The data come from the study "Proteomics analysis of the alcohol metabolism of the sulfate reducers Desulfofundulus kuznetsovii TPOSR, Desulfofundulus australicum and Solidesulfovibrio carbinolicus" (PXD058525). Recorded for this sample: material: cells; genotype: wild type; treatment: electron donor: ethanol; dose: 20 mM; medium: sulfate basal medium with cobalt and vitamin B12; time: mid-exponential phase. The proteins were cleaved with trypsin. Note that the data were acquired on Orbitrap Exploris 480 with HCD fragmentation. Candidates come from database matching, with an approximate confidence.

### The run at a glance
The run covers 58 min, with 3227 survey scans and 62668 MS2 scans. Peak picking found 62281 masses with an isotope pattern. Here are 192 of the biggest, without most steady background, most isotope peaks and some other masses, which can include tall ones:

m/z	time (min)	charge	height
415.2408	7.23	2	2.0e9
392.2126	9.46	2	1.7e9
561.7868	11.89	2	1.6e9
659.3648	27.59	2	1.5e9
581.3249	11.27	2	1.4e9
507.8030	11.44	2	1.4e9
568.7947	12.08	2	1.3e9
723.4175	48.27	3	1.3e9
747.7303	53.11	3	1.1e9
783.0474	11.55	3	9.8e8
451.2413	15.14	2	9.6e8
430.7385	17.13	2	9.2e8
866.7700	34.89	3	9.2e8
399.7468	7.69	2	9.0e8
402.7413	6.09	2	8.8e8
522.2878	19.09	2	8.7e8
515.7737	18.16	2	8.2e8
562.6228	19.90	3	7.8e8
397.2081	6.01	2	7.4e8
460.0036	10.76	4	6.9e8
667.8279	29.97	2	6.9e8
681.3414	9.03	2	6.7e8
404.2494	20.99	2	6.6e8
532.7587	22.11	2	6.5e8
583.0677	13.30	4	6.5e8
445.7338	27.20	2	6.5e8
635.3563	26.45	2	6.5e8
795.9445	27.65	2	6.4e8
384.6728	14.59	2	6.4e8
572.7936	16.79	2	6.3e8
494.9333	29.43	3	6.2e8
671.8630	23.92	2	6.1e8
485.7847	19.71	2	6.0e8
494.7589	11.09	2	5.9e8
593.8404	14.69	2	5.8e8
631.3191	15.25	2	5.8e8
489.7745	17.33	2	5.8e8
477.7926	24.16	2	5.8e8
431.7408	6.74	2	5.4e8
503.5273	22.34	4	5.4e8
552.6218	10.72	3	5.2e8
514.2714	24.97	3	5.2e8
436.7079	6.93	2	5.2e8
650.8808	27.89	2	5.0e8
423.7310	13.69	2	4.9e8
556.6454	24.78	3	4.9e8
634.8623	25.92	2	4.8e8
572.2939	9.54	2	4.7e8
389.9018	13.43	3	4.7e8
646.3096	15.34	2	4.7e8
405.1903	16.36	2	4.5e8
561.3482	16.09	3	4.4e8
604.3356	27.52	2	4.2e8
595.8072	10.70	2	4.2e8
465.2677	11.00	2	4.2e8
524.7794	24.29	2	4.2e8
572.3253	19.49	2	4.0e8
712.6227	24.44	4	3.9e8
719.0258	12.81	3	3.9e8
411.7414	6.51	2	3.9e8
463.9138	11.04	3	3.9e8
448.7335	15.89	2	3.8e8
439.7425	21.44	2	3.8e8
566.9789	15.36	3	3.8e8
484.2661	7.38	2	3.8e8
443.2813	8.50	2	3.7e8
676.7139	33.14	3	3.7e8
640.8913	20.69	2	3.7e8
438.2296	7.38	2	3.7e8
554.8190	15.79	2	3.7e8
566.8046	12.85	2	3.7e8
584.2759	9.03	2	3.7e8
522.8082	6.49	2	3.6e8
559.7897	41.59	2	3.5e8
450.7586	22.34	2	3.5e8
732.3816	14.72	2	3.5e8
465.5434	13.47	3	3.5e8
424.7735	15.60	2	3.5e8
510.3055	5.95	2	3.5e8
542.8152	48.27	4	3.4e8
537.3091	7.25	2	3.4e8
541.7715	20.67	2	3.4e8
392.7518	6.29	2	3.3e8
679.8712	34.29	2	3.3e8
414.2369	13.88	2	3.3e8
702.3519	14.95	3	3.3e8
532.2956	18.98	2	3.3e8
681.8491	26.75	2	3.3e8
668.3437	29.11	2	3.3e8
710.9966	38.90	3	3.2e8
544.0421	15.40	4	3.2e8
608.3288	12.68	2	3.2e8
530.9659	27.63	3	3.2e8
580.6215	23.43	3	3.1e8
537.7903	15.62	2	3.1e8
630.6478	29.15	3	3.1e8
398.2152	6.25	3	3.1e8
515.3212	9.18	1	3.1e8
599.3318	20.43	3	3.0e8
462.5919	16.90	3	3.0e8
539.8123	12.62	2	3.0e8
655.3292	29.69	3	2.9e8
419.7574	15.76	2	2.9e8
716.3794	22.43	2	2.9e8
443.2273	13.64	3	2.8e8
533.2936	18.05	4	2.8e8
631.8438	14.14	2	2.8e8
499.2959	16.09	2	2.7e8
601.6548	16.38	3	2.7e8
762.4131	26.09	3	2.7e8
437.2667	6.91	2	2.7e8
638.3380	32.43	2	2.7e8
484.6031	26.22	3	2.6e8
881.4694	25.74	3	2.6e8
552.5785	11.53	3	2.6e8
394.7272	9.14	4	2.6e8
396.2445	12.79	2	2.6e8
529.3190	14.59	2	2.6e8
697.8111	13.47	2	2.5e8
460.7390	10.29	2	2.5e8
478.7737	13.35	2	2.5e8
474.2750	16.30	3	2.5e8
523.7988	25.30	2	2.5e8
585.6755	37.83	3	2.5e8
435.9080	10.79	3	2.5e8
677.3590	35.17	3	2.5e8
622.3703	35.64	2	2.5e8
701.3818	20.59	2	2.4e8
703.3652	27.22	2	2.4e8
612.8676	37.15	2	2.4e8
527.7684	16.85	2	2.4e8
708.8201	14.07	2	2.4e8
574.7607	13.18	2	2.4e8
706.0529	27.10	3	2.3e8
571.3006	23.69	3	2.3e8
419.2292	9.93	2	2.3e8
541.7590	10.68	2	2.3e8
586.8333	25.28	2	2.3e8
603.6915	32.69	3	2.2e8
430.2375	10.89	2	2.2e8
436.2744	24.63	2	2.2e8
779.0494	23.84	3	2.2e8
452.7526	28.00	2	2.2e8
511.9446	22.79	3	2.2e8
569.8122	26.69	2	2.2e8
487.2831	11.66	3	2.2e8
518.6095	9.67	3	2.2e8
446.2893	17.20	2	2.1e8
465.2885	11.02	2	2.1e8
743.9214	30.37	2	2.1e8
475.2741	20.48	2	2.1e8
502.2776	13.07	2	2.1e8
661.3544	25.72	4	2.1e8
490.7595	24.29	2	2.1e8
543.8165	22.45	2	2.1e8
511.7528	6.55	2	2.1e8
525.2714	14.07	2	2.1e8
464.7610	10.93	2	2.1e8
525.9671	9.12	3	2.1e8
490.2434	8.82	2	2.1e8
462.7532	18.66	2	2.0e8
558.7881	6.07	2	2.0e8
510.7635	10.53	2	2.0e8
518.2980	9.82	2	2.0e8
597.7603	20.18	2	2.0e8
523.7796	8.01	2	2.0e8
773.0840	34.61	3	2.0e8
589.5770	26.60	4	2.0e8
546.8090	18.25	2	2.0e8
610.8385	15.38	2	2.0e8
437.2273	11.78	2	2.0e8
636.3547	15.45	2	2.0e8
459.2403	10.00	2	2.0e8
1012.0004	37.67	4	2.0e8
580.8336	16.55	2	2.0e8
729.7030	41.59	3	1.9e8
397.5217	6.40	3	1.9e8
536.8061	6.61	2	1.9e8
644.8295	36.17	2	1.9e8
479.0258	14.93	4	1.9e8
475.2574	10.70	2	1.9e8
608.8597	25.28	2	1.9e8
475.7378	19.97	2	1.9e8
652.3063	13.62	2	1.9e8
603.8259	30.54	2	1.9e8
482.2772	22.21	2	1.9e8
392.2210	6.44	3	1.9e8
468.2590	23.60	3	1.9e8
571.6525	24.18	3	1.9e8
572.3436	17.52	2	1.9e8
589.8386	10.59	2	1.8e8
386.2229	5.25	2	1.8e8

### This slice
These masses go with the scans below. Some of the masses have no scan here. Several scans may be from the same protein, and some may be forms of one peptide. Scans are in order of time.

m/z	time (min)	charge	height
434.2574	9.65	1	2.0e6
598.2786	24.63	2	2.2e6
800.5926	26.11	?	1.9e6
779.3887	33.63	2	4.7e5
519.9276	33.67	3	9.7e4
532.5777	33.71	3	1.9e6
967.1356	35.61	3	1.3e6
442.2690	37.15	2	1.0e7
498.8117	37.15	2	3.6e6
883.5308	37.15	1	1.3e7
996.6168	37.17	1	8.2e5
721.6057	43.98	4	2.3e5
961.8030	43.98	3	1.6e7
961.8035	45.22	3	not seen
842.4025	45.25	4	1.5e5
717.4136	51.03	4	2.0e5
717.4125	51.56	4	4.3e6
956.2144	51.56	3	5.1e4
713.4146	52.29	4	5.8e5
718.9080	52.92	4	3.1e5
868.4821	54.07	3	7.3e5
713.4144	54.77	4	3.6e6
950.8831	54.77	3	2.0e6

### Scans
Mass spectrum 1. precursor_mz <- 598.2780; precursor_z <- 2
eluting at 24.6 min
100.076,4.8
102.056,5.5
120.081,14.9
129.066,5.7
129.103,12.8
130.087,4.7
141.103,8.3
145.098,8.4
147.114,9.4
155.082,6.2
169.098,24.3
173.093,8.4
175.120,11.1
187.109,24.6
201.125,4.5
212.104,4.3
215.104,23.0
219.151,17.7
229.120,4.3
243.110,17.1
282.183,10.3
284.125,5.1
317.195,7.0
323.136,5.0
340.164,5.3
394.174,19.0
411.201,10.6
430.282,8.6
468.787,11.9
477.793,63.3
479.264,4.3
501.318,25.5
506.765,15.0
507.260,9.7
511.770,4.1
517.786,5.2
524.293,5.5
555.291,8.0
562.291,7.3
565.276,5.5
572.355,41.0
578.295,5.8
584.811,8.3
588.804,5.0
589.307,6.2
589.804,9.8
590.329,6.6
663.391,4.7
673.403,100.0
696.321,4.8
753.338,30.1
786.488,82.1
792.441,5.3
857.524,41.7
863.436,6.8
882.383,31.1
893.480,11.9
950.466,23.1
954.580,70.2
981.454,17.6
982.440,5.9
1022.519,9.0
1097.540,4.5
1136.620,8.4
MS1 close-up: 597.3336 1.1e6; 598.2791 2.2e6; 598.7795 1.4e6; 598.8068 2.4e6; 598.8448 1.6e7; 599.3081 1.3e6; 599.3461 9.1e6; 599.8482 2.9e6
Peptide call: DVVEGMQFDR
P(correct): 0.99
From: Chaperonin GroEL (groL, A0A4V0YRB5, Solidesulfovibrio carbinolicus)
Peak assignments: y1 at 175.120 | y4 at 565.276 | y5 at 696.321 | y6 at 753.338 | y7 at 882.383 | y8 at 981.454 | b2 at 215.104 | a2 at 187.109 | imm E at 102.056 | imm F at 120.081

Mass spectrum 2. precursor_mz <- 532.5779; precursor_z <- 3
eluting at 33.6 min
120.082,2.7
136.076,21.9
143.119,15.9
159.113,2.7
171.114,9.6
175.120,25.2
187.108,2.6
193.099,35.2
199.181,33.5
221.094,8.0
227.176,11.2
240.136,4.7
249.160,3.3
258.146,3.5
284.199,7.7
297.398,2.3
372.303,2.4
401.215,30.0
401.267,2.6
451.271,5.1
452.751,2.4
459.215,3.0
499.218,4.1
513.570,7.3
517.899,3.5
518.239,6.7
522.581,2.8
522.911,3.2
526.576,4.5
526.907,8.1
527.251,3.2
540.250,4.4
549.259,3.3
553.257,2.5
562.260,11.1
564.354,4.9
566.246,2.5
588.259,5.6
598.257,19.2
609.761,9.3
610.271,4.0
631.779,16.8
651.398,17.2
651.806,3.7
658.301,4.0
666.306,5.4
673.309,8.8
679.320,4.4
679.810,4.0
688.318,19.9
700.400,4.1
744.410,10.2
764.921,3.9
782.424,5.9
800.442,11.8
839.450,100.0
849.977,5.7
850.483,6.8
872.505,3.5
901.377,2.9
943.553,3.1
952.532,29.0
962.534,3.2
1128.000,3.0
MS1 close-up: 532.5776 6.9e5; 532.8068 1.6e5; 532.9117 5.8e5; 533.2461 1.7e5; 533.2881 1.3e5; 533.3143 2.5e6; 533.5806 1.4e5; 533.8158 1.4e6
Peptide call: GYLSPYFITDPER with a calcium ion in place of two protons (+37.947 Da); the site is not settled
P(correct): 0.30
Alternative assignments: something else - 0.70
From: Chaperonin GroEL (groL, A0A4V0YRB5, Solidesulfovibrio carbinolicus), if the peptide is right
Peak assignments: y1 at 175.120 | y3 at 401.215 | y9²⁺ at 588.259 | y10²⁺ at 631.779 | y11²⁺ at 688.318 | y11³⁺ at 459.215 | y12³⁺ at 513.570 | b2 at 221.094 | y11-H2O²⁺ at 679.320 | y11-NH3²⁺ at 679.810 | a2 at 193.099 | p-H2O³⁺ at 526.576 | p-NH3³⁺ at 526.907 | imm F at 120.082 | imm Y at 136.076

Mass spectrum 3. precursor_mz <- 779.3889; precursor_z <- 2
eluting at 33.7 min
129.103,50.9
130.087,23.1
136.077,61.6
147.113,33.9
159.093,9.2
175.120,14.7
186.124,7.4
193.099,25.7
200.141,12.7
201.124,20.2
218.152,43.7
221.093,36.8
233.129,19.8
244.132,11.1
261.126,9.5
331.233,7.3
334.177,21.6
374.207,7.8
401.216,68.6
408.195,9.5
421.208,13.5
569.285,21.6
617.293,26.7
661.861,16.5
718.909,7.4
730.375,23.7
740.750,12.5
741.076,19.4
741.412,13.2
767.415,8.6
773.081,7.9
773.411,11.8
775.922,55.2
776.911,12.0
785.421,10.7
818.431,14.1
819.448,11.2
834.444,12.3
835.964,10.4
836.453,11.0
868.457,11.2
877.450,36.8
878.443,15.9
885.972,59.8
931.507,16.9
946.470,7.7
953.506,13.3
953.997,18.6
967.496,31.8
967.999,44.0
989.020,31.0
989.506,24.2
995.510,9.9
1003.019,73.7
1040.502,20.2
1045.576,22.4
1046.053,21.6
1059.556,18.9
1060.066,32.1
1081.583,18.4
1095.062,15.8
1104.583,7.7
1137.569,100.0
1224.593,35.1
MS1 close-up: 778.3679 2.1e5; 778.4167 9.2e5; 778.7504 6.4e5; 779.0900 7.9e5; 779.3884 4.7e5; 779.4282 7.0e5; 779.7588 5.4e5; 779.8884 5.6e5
Peptide call: GYLSPYFITDPER
P(correct): 0.99
From: Chaperonin GroEL (groL, A0A4V0YRB5, Solidesulfovibrio carbinolicus)
Peak assignments: y1 at 175.120 | y3 at 401.216 | y5 at 617.293 | y6 at 730.375 | y7 at 877.450 | y8 at 1040.502 | y9 at 1137.569 | y9²⁺ at 569.285 | y10 at 1224.593 | b2 at 221.093 | b3 at 334.177 | b4 at 421.208 | a2 at 193.099 | internal PYF at 408.195 | imm Y at 136.077

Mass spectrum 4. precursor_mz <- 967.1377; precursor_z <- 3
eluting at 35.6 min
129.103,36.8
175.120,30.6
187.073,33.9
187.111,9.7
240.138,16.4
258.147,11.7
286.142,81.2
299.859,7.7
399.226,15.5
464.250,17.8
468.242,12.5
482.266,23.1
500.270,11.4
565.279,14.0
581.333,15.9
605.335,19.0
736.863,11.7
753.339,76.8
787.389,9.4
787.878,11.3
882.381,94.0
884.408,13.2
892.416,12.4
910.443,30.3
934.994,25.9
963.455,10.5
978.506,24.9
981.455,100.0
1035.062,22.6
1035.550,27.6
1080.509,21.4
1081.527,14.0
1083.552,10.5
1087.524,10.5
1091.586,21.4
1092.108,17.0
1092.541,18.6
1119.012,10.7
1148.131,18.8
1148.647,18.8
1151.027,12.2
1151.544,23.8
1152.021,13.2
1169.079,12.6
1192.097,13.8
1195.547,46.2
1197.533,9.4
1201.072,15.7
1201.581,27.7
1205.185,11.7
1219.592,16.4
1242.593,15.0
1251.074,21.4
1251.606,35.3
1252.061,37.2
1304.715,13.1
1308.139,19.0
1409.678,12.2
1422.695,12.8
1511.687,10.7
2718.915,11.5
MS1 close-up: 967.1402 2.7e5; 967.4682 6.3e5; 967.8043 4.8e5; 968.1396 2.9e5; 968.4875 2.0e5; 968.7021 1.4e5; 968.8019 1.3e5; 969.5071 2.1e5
Against scan 1, this peptide measures about 1703.85 Da heavier. The peaks in common include scan 1's y1, y4, y6, y7 and y8.
Peptide call: EGVITVEEAKGM[+15.9949]ETTLDVVEGMQFDR
P(correct): 0.99
From: Chaperonin GroEL (groL, A0A4V0YRB5, Solidesulfovibrio carbinolicus)
Peak assignments: y1 at 175.120 | y4 at 565.279 | y6 at 753.339 | y7 at 882.381 | y8 at 981.455 | y9 at 1080.509 | y10 at 1195.547 | y12 at 1409.678 | y20²⁺ at 1151.027 | y22²⁺ at 1251.074 | b2 at 187.073 | b3 at 286.142 | b4 at 399.226 | b5 at 500.270 | b17²⁺ at 910.443 | b5-H2O at 482.266 | b6-H2O at 581.333 | b14-H2O²⁺ at 736.863 | b15-H2O²⁺ at 787.389 | b15-NH3²⁺ at 787.878 | a3 at 258.147

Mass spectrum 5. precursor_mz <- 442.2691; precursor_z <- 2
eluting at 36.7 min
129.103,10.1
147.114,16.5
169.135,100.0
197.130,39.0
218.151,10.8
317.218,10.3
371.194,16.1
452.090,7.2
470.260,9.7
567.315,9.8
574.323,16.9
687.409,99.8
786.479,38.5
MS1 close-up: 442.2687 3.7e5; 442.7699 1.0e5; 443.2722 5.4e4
Peptide call: PVLEQVAK
P(correct): 0.99
From: Chaperonin GroEL (groL, A0A4V0YRB5, Solidesulfovibrio carbinolicus)
Peak assignments: y1 at 147.114 | y2 at 218.151 | y3 at 317.218 | y5 at 574.323 | y6 at 687.409 | y7 at 786.479 | b2 at 197.130 | b5 at 567.315 | y1-H2O at 129.103 | a2 at 169.135 | internal LEQ at 371.194

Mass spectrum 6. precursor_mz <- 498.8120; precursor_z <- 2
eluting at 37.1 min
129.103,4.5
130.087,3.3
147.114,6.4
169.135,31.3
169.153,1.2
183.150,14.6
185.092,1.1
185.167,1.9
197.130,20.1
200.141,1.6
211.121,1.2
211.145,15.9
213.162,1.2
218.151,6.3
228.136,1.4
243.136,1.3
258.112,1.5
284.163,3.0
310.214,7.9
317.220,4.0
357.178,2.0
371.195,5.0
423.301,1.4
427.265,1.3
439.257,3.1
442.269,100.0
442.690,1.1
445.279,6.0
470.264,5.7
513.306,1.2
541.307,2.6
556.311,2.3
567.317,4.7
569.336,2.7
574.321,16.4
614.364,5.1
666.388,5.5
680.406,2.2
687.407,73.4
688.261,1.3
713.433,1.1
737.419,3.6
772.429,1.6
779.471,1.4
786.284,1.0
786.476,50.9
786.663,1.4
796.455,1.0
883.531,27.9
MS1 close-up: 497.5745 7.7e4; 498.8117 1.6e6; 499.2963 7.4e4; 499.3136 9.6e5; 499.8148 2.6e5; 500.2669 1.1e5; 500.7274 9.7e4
Compared with scan 5, this peptide measures about 113.09 Da heavier. The two peak together, so the shorter may have broken off the longer in the ion source. Recurring here: that scan's y1, y2, y3, y5, y6 and y7. Moved by the same mass: scan 5's b2 to 310.214 (b3 here), b5 to 680.406 (b6 here).
Peptide call: LPVLEQVAK
P(correct): 0.99
From: Chaperonin GroEL (groL, A0A4V0YRB5, Solidesulfovibrio carbinolicus)
Peak assignments: y1 at 147.114 | y2 at 218.151 | y3 at 317.220 | y4 at 445.279 | y5 at 574.321 | y6 at 687.407 | y7 at 786.476 | y8 at 883.531 | y8²⁺ at 442.269 | b2 at 211.145 | b3 at 310.214 | b4 at 423.301 | b6 at 680.406 | b7 at 779.471 | y1-H2O at 129.103 | y1-NH3 at 130.087 | y2-H2O at 200.141 | y5-H2O at 556.311 | a2 at 183.150 | internal PV-CO at 169.135 | internal VL-CO at 185.167 | internal PV at 197.130 | internal VL at 213.162 | internal QV at 228.136 | internal LE at 243.136 | internal EQ at 258.112 | internal EQV at 357.178 | internal LEQ at 371.195 | internal PVLE at 439.257 | internal VLEQ at 470.264 | internal PVLEQ at 567.317 | internal PVLEQV at 666.388

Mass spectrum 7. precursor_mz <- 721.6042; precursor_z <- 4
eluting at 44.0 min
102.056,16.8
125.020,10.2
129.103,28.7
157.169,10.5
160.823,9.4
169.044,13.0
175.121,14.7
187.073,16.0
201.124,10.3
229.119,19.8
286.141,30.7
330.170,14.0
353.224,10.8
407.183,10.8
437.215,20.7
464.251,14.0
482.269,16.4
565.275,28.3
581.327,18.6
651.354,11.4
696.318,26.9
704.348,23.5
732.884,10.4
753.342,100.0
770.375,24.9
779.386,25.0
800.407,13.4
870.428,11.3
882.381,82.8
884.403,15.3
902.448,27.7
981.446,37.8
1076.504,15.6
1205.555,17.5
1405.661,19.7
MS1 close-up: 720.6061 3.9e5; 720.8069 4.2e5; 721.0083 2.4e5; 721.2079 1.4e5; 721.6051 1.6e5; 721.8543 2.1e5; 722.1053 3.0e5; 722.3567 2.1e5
Relative to scan 4, this peptide measures about 16.00 Da lighter. The peaks in common include scan 4's b2, b3, y1, y4, y6, y7 and y8. Shifted by that mass, divided by the ion's charge: that scan's b17²⁺ to 902.448.
Peptide call: EGVITVEEAKGMETTLDVVEGMQFDR
P(correct): 0.90
From: Chaperonin GroEL (groL, A0A4V0YRB5, Solidesulfovibrio carbinolicus)
Peak assignments: y1 at 175.121 | y3 at 437.215 | y4 at 565.275 | y5 at 696.318 | y6 at 753.342 | y7 at 882.381 | y8 at 981.446 | b2 at 187.073 | b3 at 286.141 | b17²⁺ at 902.448 | b5-H2O at 482.269 | b6-H2O at 581.327 | b15-H2O²⁺ at 779.386 | a1 at 102.056 | internal TV at 201.124 | internal VE at 229.119 | internal TVE at 330.170

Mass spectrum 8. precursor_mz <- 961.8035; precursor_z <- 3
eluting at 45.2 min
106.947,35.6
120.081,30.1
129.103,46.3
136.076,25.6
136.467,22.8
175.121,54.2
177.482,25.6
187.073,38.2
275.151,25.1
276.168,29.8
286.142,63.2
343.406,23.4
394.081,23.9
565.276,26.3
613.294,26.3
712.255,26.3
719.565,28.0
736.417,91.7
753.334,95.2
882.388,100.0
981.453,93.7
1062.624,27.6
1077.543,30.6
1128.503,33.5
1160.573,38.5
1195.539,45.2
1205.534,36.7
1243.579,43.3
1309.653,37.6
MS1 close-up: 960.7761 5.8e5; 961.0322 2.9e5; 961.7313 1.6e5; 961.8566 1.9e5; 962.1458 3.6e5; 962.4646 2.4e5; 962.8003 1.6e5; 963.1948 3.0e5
Same neutral mass as scan 7, at another charge. Recurring here: scan 7's b2, b3, y1, y4, y6, y7 and y8.
Peptide call: EGVITVEEAKGMETTLDVVEGMQFDR
P(correct): 0.90
From: Chaperonin GroEL (groL, A0A4V0YRB5, Solidesulfovibrio carbinolicus)
Peak assignments: y1 at 175.121 | y4 at 565.276 | y6 at 753.334 | y7 at 882.388 | y8 at 981.453 | y10 at 1195.539 | b2 at 187.073 | b3 at 286.142 | imm F at 120.081

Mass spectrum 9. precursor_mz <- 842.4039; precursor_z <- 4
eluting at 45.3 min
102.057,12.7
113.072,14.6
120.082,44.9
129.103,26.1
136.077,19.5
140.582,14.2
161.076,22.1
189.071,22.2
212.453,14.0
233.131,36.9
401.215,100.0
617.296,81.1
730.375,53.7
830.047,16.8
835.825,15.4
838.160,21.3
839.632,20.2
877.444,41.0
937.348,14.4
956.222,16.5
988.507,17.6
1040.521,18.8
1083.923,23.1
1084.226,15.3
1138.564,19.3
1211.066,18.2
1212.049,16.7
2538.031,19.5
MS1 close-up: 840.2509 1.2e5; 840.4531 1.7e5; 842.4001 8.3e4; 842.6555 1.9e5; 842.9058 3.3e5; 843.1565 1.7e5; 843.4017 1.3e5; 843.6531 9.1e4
Relative to scan 3, the neutral mass is about 1808.82 Da heavier. The peaks in common include that scan's y3, y5, y6 and y7.
Peptide call: GMETTLDVVEGMQFDRGYLSPYFITDPER
P(correct): 0.90
From: Chaperonin GroEL (groL, A0A4V0YRB5, Solidesulfovibrio carbinolicus)
Peak assignments: y3 at 401.215 | y5 at 617.296 | y6 at 730.375 | y7 at 877.444 | y20²⁺ at 1211.066 | b2 at 189.071 | a2 at 161.076 | imm E at 102.057 | imm F at 120.082 | imm Y at 136.077

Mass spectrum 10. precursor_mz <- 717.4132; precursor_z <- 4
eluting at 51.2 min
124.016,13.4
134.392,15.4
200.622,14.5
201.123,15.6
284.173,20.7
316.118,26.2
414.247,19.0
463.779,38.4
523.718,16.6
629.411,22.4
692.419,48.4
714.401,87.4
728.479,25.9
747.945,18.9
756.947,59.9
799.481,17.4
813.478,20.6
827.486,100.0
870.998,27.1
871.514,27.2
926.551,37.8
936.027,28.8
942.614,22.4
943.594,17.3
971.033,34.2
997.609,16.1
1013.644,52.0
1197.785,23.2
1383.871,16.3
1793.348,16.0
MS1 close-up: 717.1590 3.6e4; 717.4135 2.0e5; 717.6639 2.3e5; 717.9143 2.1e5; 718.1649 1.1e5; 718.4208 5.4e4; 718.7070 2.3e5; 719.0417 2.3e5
Peptide call: M[+15.9949]SRPLLIVAEDIEGEALATLVVNKLR
P(correct): 0.90
From: Chaperonin GroEL (groL, A0A4V0YRB5, Solidesulfovibrio carbinolicus)
Peak assignments: y5 at 629.411 | y6 at 728.479 | y8 at 942.614 | y9 at 1013.644 | y11 at 1197.785 | y13²⁺ at 692.419 | y14²⁺ at 756.947 | y15²⁺ at 813.478 | y16²⁺ at 870.998 | y18²⁺ at 971.033 | b6 at 714.401 | b7 at 827.486 | b7²⁺ at 414.247 | b8 at 926.551 | b8²⁺ at 463.779 | y14-H2O²⁺ at 747.945

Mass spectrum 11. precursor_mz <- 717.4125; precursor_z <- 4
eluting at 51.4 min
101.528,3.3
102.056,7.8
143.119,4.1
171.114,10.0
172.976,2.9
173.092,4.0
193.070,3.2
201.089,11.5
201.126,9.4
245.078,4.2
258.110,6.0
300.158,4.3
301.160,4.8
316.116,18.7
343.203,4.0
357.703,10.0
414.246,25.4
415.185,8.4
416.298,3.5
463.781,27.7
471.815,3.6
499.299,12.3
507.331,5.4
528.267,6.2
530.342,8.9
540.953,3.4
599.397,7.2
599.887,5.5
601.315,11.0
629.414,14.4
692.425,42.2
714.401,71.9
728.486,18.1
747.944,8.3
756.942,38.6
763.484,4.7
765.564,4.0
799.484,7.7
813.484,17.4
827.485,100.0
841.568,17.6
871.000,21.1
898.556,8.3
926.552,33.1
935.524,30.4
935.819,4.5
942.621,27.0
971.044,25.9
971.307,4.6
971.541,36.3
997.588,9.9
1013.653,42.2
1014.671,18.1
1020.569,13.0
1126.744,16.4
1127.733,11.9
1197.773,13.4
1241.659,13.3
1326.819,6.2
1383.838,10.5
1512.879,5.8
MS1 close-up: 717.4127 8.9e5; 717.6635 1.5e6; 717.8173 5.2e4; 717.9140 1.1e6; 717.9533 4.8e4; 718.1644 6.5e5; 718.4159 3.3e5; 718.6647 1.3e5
The same precursor as scan 10 and at about the same time. Shared peaks include scan 10's y8, y9, y11, y13²⁺, y14²⁺, y15²⁺, y16²⁺ and y18²⁺.
Peptide call: M[+15.9949]SRPLLIVAEDIEGEALATLVVNKLR
P(correct): 0.99
From: Chaperonin GroEL (groL, A0A4V0YRB5, Solidesulfovibrio carbinolicus)
Peak assignments: y3 at 416.298 | y4 at 530.342 | y5 at 629.414 | y6 at 728.486 | y7 at 841.568 | y8 at 942.621 | y8²⁺ at 471.815 | y9 at 1013.653 | y9²⁺ at 507.331 | y10 at 1126.744 | y11 at 1197.773 | y11²⁺ at 599.397 | y12 at 1326.819 | y13 at 1383.838 | y13²⁺ at 692.425 | y14 at 1512.879 | y14²⁺ at 756.942 | y15²⁺ at 813.484 | y16²⁺ at 871.000 | y17²⁺ at 935.524 | y18²⁺ at 971.044 | y19²⁺ at 1020.569 | b5 at 601.315 | b5²⁺ at 301.160 | b6 at 714.401 | b6²⁺ at 357.703 | b7 at 827.485 | b7²⁺ at 414.246 | b8 at 926.552 | b8²⁺ at 463.781 | b9 at 997.588 | b9²⁺ at 499.299 | b11 at 1241.659 | y14-H2O²⁺ at 747.944 | b7-CH4SO at 763.484 | a8 at 898.556 | internal VA-CO at 143.119 | internal VA at 171.114 | internal AT at 173.092 | internal AE at 201.089 | internal ED at 245.078 | internal GEA at 258.110 | internal VAE at 300.158 | internal AED at 316.116 | internal VAED at 415.185 | imm E at 102.056 | y18²⁺ isotope at 971.541

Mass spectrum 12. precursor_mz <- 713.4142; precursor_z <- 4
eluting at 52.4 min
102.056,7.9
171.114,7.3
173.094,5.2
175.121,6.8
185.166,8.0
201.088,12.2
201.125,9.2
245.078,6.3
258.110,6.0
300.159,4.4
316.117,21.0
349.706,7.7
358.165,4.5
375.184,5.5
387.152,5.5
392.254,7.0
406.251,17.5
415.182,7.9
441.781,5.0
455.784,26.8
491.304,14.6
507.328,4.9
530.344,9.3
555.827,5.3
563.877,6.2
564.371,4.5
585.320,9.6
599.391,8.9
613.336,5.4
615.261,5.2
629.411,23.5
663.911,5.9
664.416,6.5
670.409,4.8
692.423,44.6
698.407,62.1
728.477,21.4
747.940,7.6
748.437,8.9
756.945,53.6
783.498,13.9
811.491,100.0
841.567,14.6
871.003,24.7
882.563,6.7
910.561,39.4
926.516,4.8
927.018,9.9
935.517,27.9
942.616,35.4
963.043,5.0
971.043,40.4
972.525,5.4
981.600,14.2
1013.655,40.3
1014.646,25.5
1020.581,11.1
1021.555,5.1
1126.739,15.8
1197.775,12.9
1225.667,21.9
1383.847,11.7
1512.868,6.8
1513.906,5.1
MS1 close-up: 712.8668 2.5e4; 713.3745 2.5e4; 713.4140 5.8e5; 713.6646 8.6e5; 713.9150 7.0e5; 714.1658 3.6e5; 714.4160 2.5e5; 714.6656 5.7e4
Relative to scan 11, this peptide measures about 15.99 Da lighter. Recurring here: scan 11's y13, y13²⁺, y14, y14²⁺, y16²⁺, y17²⁺, y18²⁺ and y19²⁺. Shifted by that mass, divided by the ion's charge: that scan's b5 to 585.320, b6 to 698.407, b6²⁺ to 349.706, b7 to 811.491, b7²⁺ to 406.251.
Peptide call: MSRPLLIVAEDIEGEALATLVVNKLR
P(correct): 0.99
From: Chaperonin GroEL (groL, A0A4V0YRB5, Solidesulfovibrio carbinolicus)
Peak assignments: y1 at 175.121 | y4 at 530.344 | y5 at 629.411 | y6 at 728.477 | y7 at 841.567 | y8 at 942.616 | y9 at 1013.655 | y9²⁺ at 507.328 | y10 at 1126.739 | y10²⁺ at 563.877 | y11 at 1197.775 | y11²⁺ at 599.391 | y12²⁺ at 663.911 | y13 at 1383.847 | y13²⁺ at 692.423 | y14 at 1512.868 | y14²⁺ at 756.945 | y16²⁺ at 871.003 | y17²⁺ at 935.517 | y18²⁺ at 971.043 | y19²⁺ at 1020.581 | b3 at 375.184 | b5 at 585.320 | b6 at 698.407 | b6²⁺ at 349.706 | b7 at 811.491 | b7²⁺ at 406.251 | b8 at 910.561 | b8²⁺ at 455.784 | b9 at 981.600 | b9²⁺ at 491.304 | b10²⁺ at 555.827 | b11 at 1225.667 | b11²⁺ at 613.336 | y14-H2O²⁺ at 747.940 | y14-NH3²⁺ at 748.437 | y17-H2O²⁺ at 926.516 | y17-NH3²⁺ at 927.018 | a6 at 670.409 | a7 at 783.498 | a8 at 882.563 | internal VA at 171.114 | internal AT at 173.094 | internal AE at 201.088 | internal ED at 245.078 | internal GEA at 258.110 | internal VAE at 300.159 | internal AED at 316.117 | internal EDI at 358.165 | internal EGEA at 387.152 | internal VAED at 415.182 | imm E at 102.056 | y12²⁺ isotope at 664.416

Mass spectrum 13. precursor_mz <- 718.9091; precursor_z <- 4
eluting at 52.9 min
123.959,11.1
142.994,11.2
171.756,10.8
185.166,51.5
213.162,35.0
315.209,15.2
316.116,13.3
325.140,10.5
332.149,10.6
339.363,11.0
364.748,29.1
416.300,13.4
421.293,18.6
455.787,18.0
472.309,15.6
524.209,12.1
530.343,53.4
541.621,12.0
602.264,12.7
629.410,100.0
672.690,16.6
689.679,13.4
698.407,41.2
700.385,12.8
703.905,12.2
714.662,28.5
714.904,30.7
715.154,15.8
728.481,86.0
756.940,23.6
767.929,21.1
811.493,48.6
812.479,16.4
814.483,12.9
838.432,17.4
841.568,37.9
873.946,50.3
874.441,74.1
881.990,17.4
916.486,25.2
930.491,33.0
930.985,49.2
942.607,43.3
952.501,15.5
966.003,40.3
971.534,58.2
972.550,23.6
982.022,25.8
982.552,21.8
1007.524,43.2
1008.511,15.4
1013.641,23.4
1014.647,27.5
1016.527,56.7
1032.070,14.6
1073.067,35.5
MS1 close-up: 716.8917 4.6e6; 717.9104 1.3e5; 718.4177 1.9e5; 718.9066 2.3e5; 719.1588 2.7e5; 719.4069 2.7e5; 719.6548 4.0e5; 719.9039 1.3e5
Compared with scan 12, this peptide measures about 21.98 Da heavier. Recurring here: that scan's b8²⁺, y4, y5, y6, y7, y8, y9 and y14²⁺. Shifted by that mass, divided by the ion's charge: scan 12's y16²⁺ to 881.990, y18²⁺ to 982.022.
Peptide call: MSRPLLIVAEDIEGEALATLVVNKLR with a sodium ion in place of a proton (+21.982 Da); the site is not settled
P(correct): 0.90
From: Chaperonin GroEL (groL, A0A4V0YRB5, Solidesulfovibrio carbinolicus)
Peak assignments: y3 at 416.300 | y4 at 530.343 | y5 at 629.410 | y5²⁺ at 315.209 | y6 at 728.481 | y6²⁺ at 364.748 | y7 at 841.568 | y8 at 942.607 | y9 at 1013.641 | y14²⁺ at 756.940 | y16²⁺ at 881.990 | y18²⁺ at 982.022 | b6 at 698.407 | b7 at 811.493 | b8²⁺ at 455.787 | b15²⁺ at 838.432 | b16²⁺ at 873.946 | b17²⁺ at 930.491 | b18²⁺ at 966.003 | b19²⁺ at 1016.527 | b20²⁺ at 1073.067 | b19-H2O²⁺ at 1007.524 | internal IV-CO at 185.166 | internal IV at 213.162 | internal EGE at 316.116 | b16²⁺ isotope at 874.441 | b17²⁺ isotope at 930.985 | y9 isotope at 1014.647

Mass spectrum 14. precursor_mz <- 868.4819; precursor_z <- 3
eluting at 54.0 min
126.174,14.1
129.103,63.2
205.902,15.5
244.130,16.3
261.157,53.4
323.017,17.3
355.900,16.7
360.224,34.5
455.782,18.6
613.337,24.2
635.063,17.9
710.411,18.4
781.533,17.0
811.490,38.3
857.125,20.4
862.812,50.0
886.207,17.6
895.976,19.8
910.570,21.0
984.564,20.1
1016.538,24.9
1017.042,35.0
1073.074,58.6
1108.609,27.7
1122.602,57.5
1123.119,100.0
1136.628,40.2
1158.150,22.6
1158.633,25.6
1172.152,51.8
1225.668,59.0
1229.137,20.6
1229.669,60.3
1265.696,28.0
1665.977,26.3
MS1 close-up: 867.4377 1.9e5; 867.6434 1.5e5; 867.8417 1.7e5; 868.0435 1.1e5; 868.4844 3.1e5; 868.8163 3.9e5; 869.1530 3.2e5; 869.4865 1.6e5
Peptide call: MSRPLLIVAEDIEGEALATLVVNK + a sodium ion in place of a proton (+21.982 Da) (site open)
P(correct): 0.40
Alternative assignments: something else - 0.60
From: Chaperonin GroEL (groL, A0A4V0YRB5, Solidesulfovibrio carbinolicus), if the peptide is right
Peak assignments: y2 at 261.157 | y3 at 360.224 | y11 at 1136.628 | y12 at 1265.696 | b7 at 811.490 | b8 at 910.570 | b8²⁺ at 455.782 | b11 at 1225.668 | b11²⁺ at 613.337 | b19²⁺ at 1016.538 | b20²⁺ at 1073.074 | b21²⁺ at 1122.602 | b22²⁺ at 1172.152 | b23²⁺ at 1229.137 | y1-H2O at 129.103 | y2-NH3 at 244.130 | p-NH3³⁺ at 862.812 | b19²⁺ isotope at 1017.042

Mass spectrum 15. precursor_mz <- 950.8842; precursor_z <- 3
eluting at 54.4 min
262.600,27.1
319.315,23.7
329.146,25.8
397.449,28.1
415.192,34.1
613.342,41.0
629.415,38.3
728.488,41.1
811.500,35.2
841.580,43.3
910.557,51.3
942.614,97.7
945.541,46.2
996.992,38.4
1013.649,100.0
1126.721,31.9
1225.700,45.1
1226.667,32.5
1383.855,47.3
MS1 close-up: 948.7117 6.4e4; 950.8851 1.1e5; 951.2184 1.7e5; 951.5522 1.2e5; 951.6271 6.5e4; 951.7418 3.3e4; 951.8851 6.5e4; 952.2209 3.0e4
Same neutral mass as scan 12, in a different charge state, but 2 min later. Recurring here: scan 12's b11²⁺, y5, y6, y7, y8, y9, y10 and y13.
Peptide call: MSRPLLIVAEDIEGEALATLVVNKLR
P(correct): 0.90
From: Chaperonin GroEL (groL, A0A4V0YRB5, Solidesulfovibrio carbinolicus)
Peak assignments: y5 at 629.415 | y6 at 728.488 | y7 at 841.580 | y8 at 942.614 | y9 at 1013.649 | y10 at 1126.721 | y13 at 1383.855 | b7 at 811.500 | b8 at 910.557 | b11²⁺ at 613.342

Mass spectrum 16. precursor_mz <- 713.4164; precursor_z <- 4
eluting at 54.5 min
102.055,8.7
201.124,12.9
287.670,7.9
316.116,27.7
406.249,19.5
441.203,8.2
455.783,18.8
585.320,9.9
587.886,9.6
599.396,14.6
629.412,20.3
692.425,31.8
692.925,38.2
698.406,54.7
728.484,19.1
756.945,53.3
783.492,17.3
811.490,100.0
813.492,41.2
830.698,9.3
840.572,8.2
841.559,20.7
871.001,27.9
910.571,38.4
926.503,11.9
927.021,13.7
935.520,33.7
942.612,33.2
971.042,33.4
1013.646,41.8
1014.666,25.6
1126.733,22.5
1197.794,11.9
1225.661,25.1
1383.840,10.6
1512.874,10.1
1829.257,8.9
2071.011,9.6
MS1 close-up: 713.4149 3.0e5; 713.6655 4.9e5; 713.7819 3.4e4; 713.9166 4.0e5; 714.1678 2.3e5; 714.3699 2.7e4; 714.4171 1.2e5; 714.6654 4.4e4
The same neutral mass as scan 15, at another charge and at about the same time. The peaks in common include that scan's b7, b8, y5, y6, y8, y9, y10 and y13.
Peptide call: MSRPLLIVAEDIEGEALATLVVNKLR
P(correct): 0.99
From: Chaperonin GroEL (groL, A0A4V0YRB5, Solidesulfovibrio carbinolicus)
Peak assignments: y5 at 629.412 | y6 at 728.484 | y7 at 841.559 | y8 at 942.612 | y9 at 1013.646 | y10 at 1126.733 | y11 at 1197.794 | y11²⁺ at 599.396 | y13 at 1383.840 | y13²⁺ at 692.425 | y14 at 1512.874 | y14²⁺ at 756.945 | y15²⁺ at 813.492 | y16²⁺ at 871.001 | y17²⁺ at 935.520 | y18²⁺ at 971.042 | b5 at 585.320 | b6 at 698.406 | b7 at 811.490 | b7²⁺ at 406.249 | b8 at 910.571 | b8²⁺ at 455.783 | b11 at 1225.661 | y17-H2O²⁺ at 926.503 | y17-NH3²⁺ at 927.021 | a7 at 783.492 | internal AED at 316.116 | imm E at 102.055 | y13²⁺ isotope at 692.925

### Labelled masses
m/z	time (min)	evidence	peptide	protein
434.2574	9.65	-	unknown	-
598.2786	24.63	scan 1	DVVEGMQFDR	groL
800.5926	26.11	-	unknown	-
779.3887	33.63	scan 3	GYLSPYFITDPER	groL
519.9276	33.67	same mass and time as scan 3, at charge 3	GYLSPYFITDPER	groL
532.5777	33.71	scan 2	GYLSPYFITDPER plus a calcium ion in place of two protons (+37.947 Da), site not determined (only a guess)	groL, if the peptide is right
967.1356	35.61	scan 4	EGVITVEEAKGM[+15.9949]ETTLDVVEGMQFDR	groL
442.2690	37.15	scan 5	PVLEQVAK	groL
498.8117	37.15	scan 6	LPVLEQVAK	groL
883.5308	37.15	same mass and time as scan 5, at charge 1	PVLEQVAK	groL
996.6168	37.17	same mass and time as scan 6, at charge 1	LPVLEQVAK	groL
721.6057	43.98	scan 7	EGVITVEEAKGMETTLDVVEGMQFDR	groL
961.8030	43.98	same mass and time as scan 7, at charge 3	EGVITVEEAKGMETTLDVVEGMQFDR	groL
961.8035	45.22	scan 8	EGVITVEEAKGMETTLDVVEGMQFDR	groL
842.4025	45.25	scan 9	GMETTLDVVEGMQFDRGYLSPYFITDPER	groL
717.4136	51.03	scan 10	M[+15.9949]SRPLLIVAEDIEGEALATLVVNKLR	groL
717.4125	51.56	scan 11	M[+15.9949]SRPLLIVAEDIEGEALATLVVNKLR	groL
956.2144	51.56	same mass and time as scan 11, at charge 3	M[+15.9949]SRPLLIVAEDIEGEALATLVVNKLR	groL
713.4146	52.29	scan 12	MSRPLLIVAEDIEGEALATLVVNKLR	groL
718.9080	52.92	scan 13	MSRPLLIVAEDIEGEALATLVVNKLR with a sodium ion in place of a proton (+21.982 Da); the site is not settled	groL
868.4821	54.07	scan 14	MSRPLLIVAEDIEGEALATLVVNK and a sodium ion in place of a proton (+21.982 Da), position not fixed by the fragments (only a guess)	groL, if the peptide is right
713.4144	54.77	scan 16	MSRPLLIVAEDIEGEALATLVVNKLR	groL
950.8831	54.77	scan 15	MSRPLLIVAEDIEGEALATLVVNKLR	groL

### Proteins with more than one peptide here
- Scans 1, 3, 4, 5, 6, 7, 8, 9, 10, 11, 12, 13, 15 and 16: 7 peptides of Chaperonin GroEL (groL, A0A4V0YRB5, Solidesulfovibrio carbinolicus). These scans cover residues 172-210 and 234-268 of its 546 residues. Scans 2 and 14 may belong here too.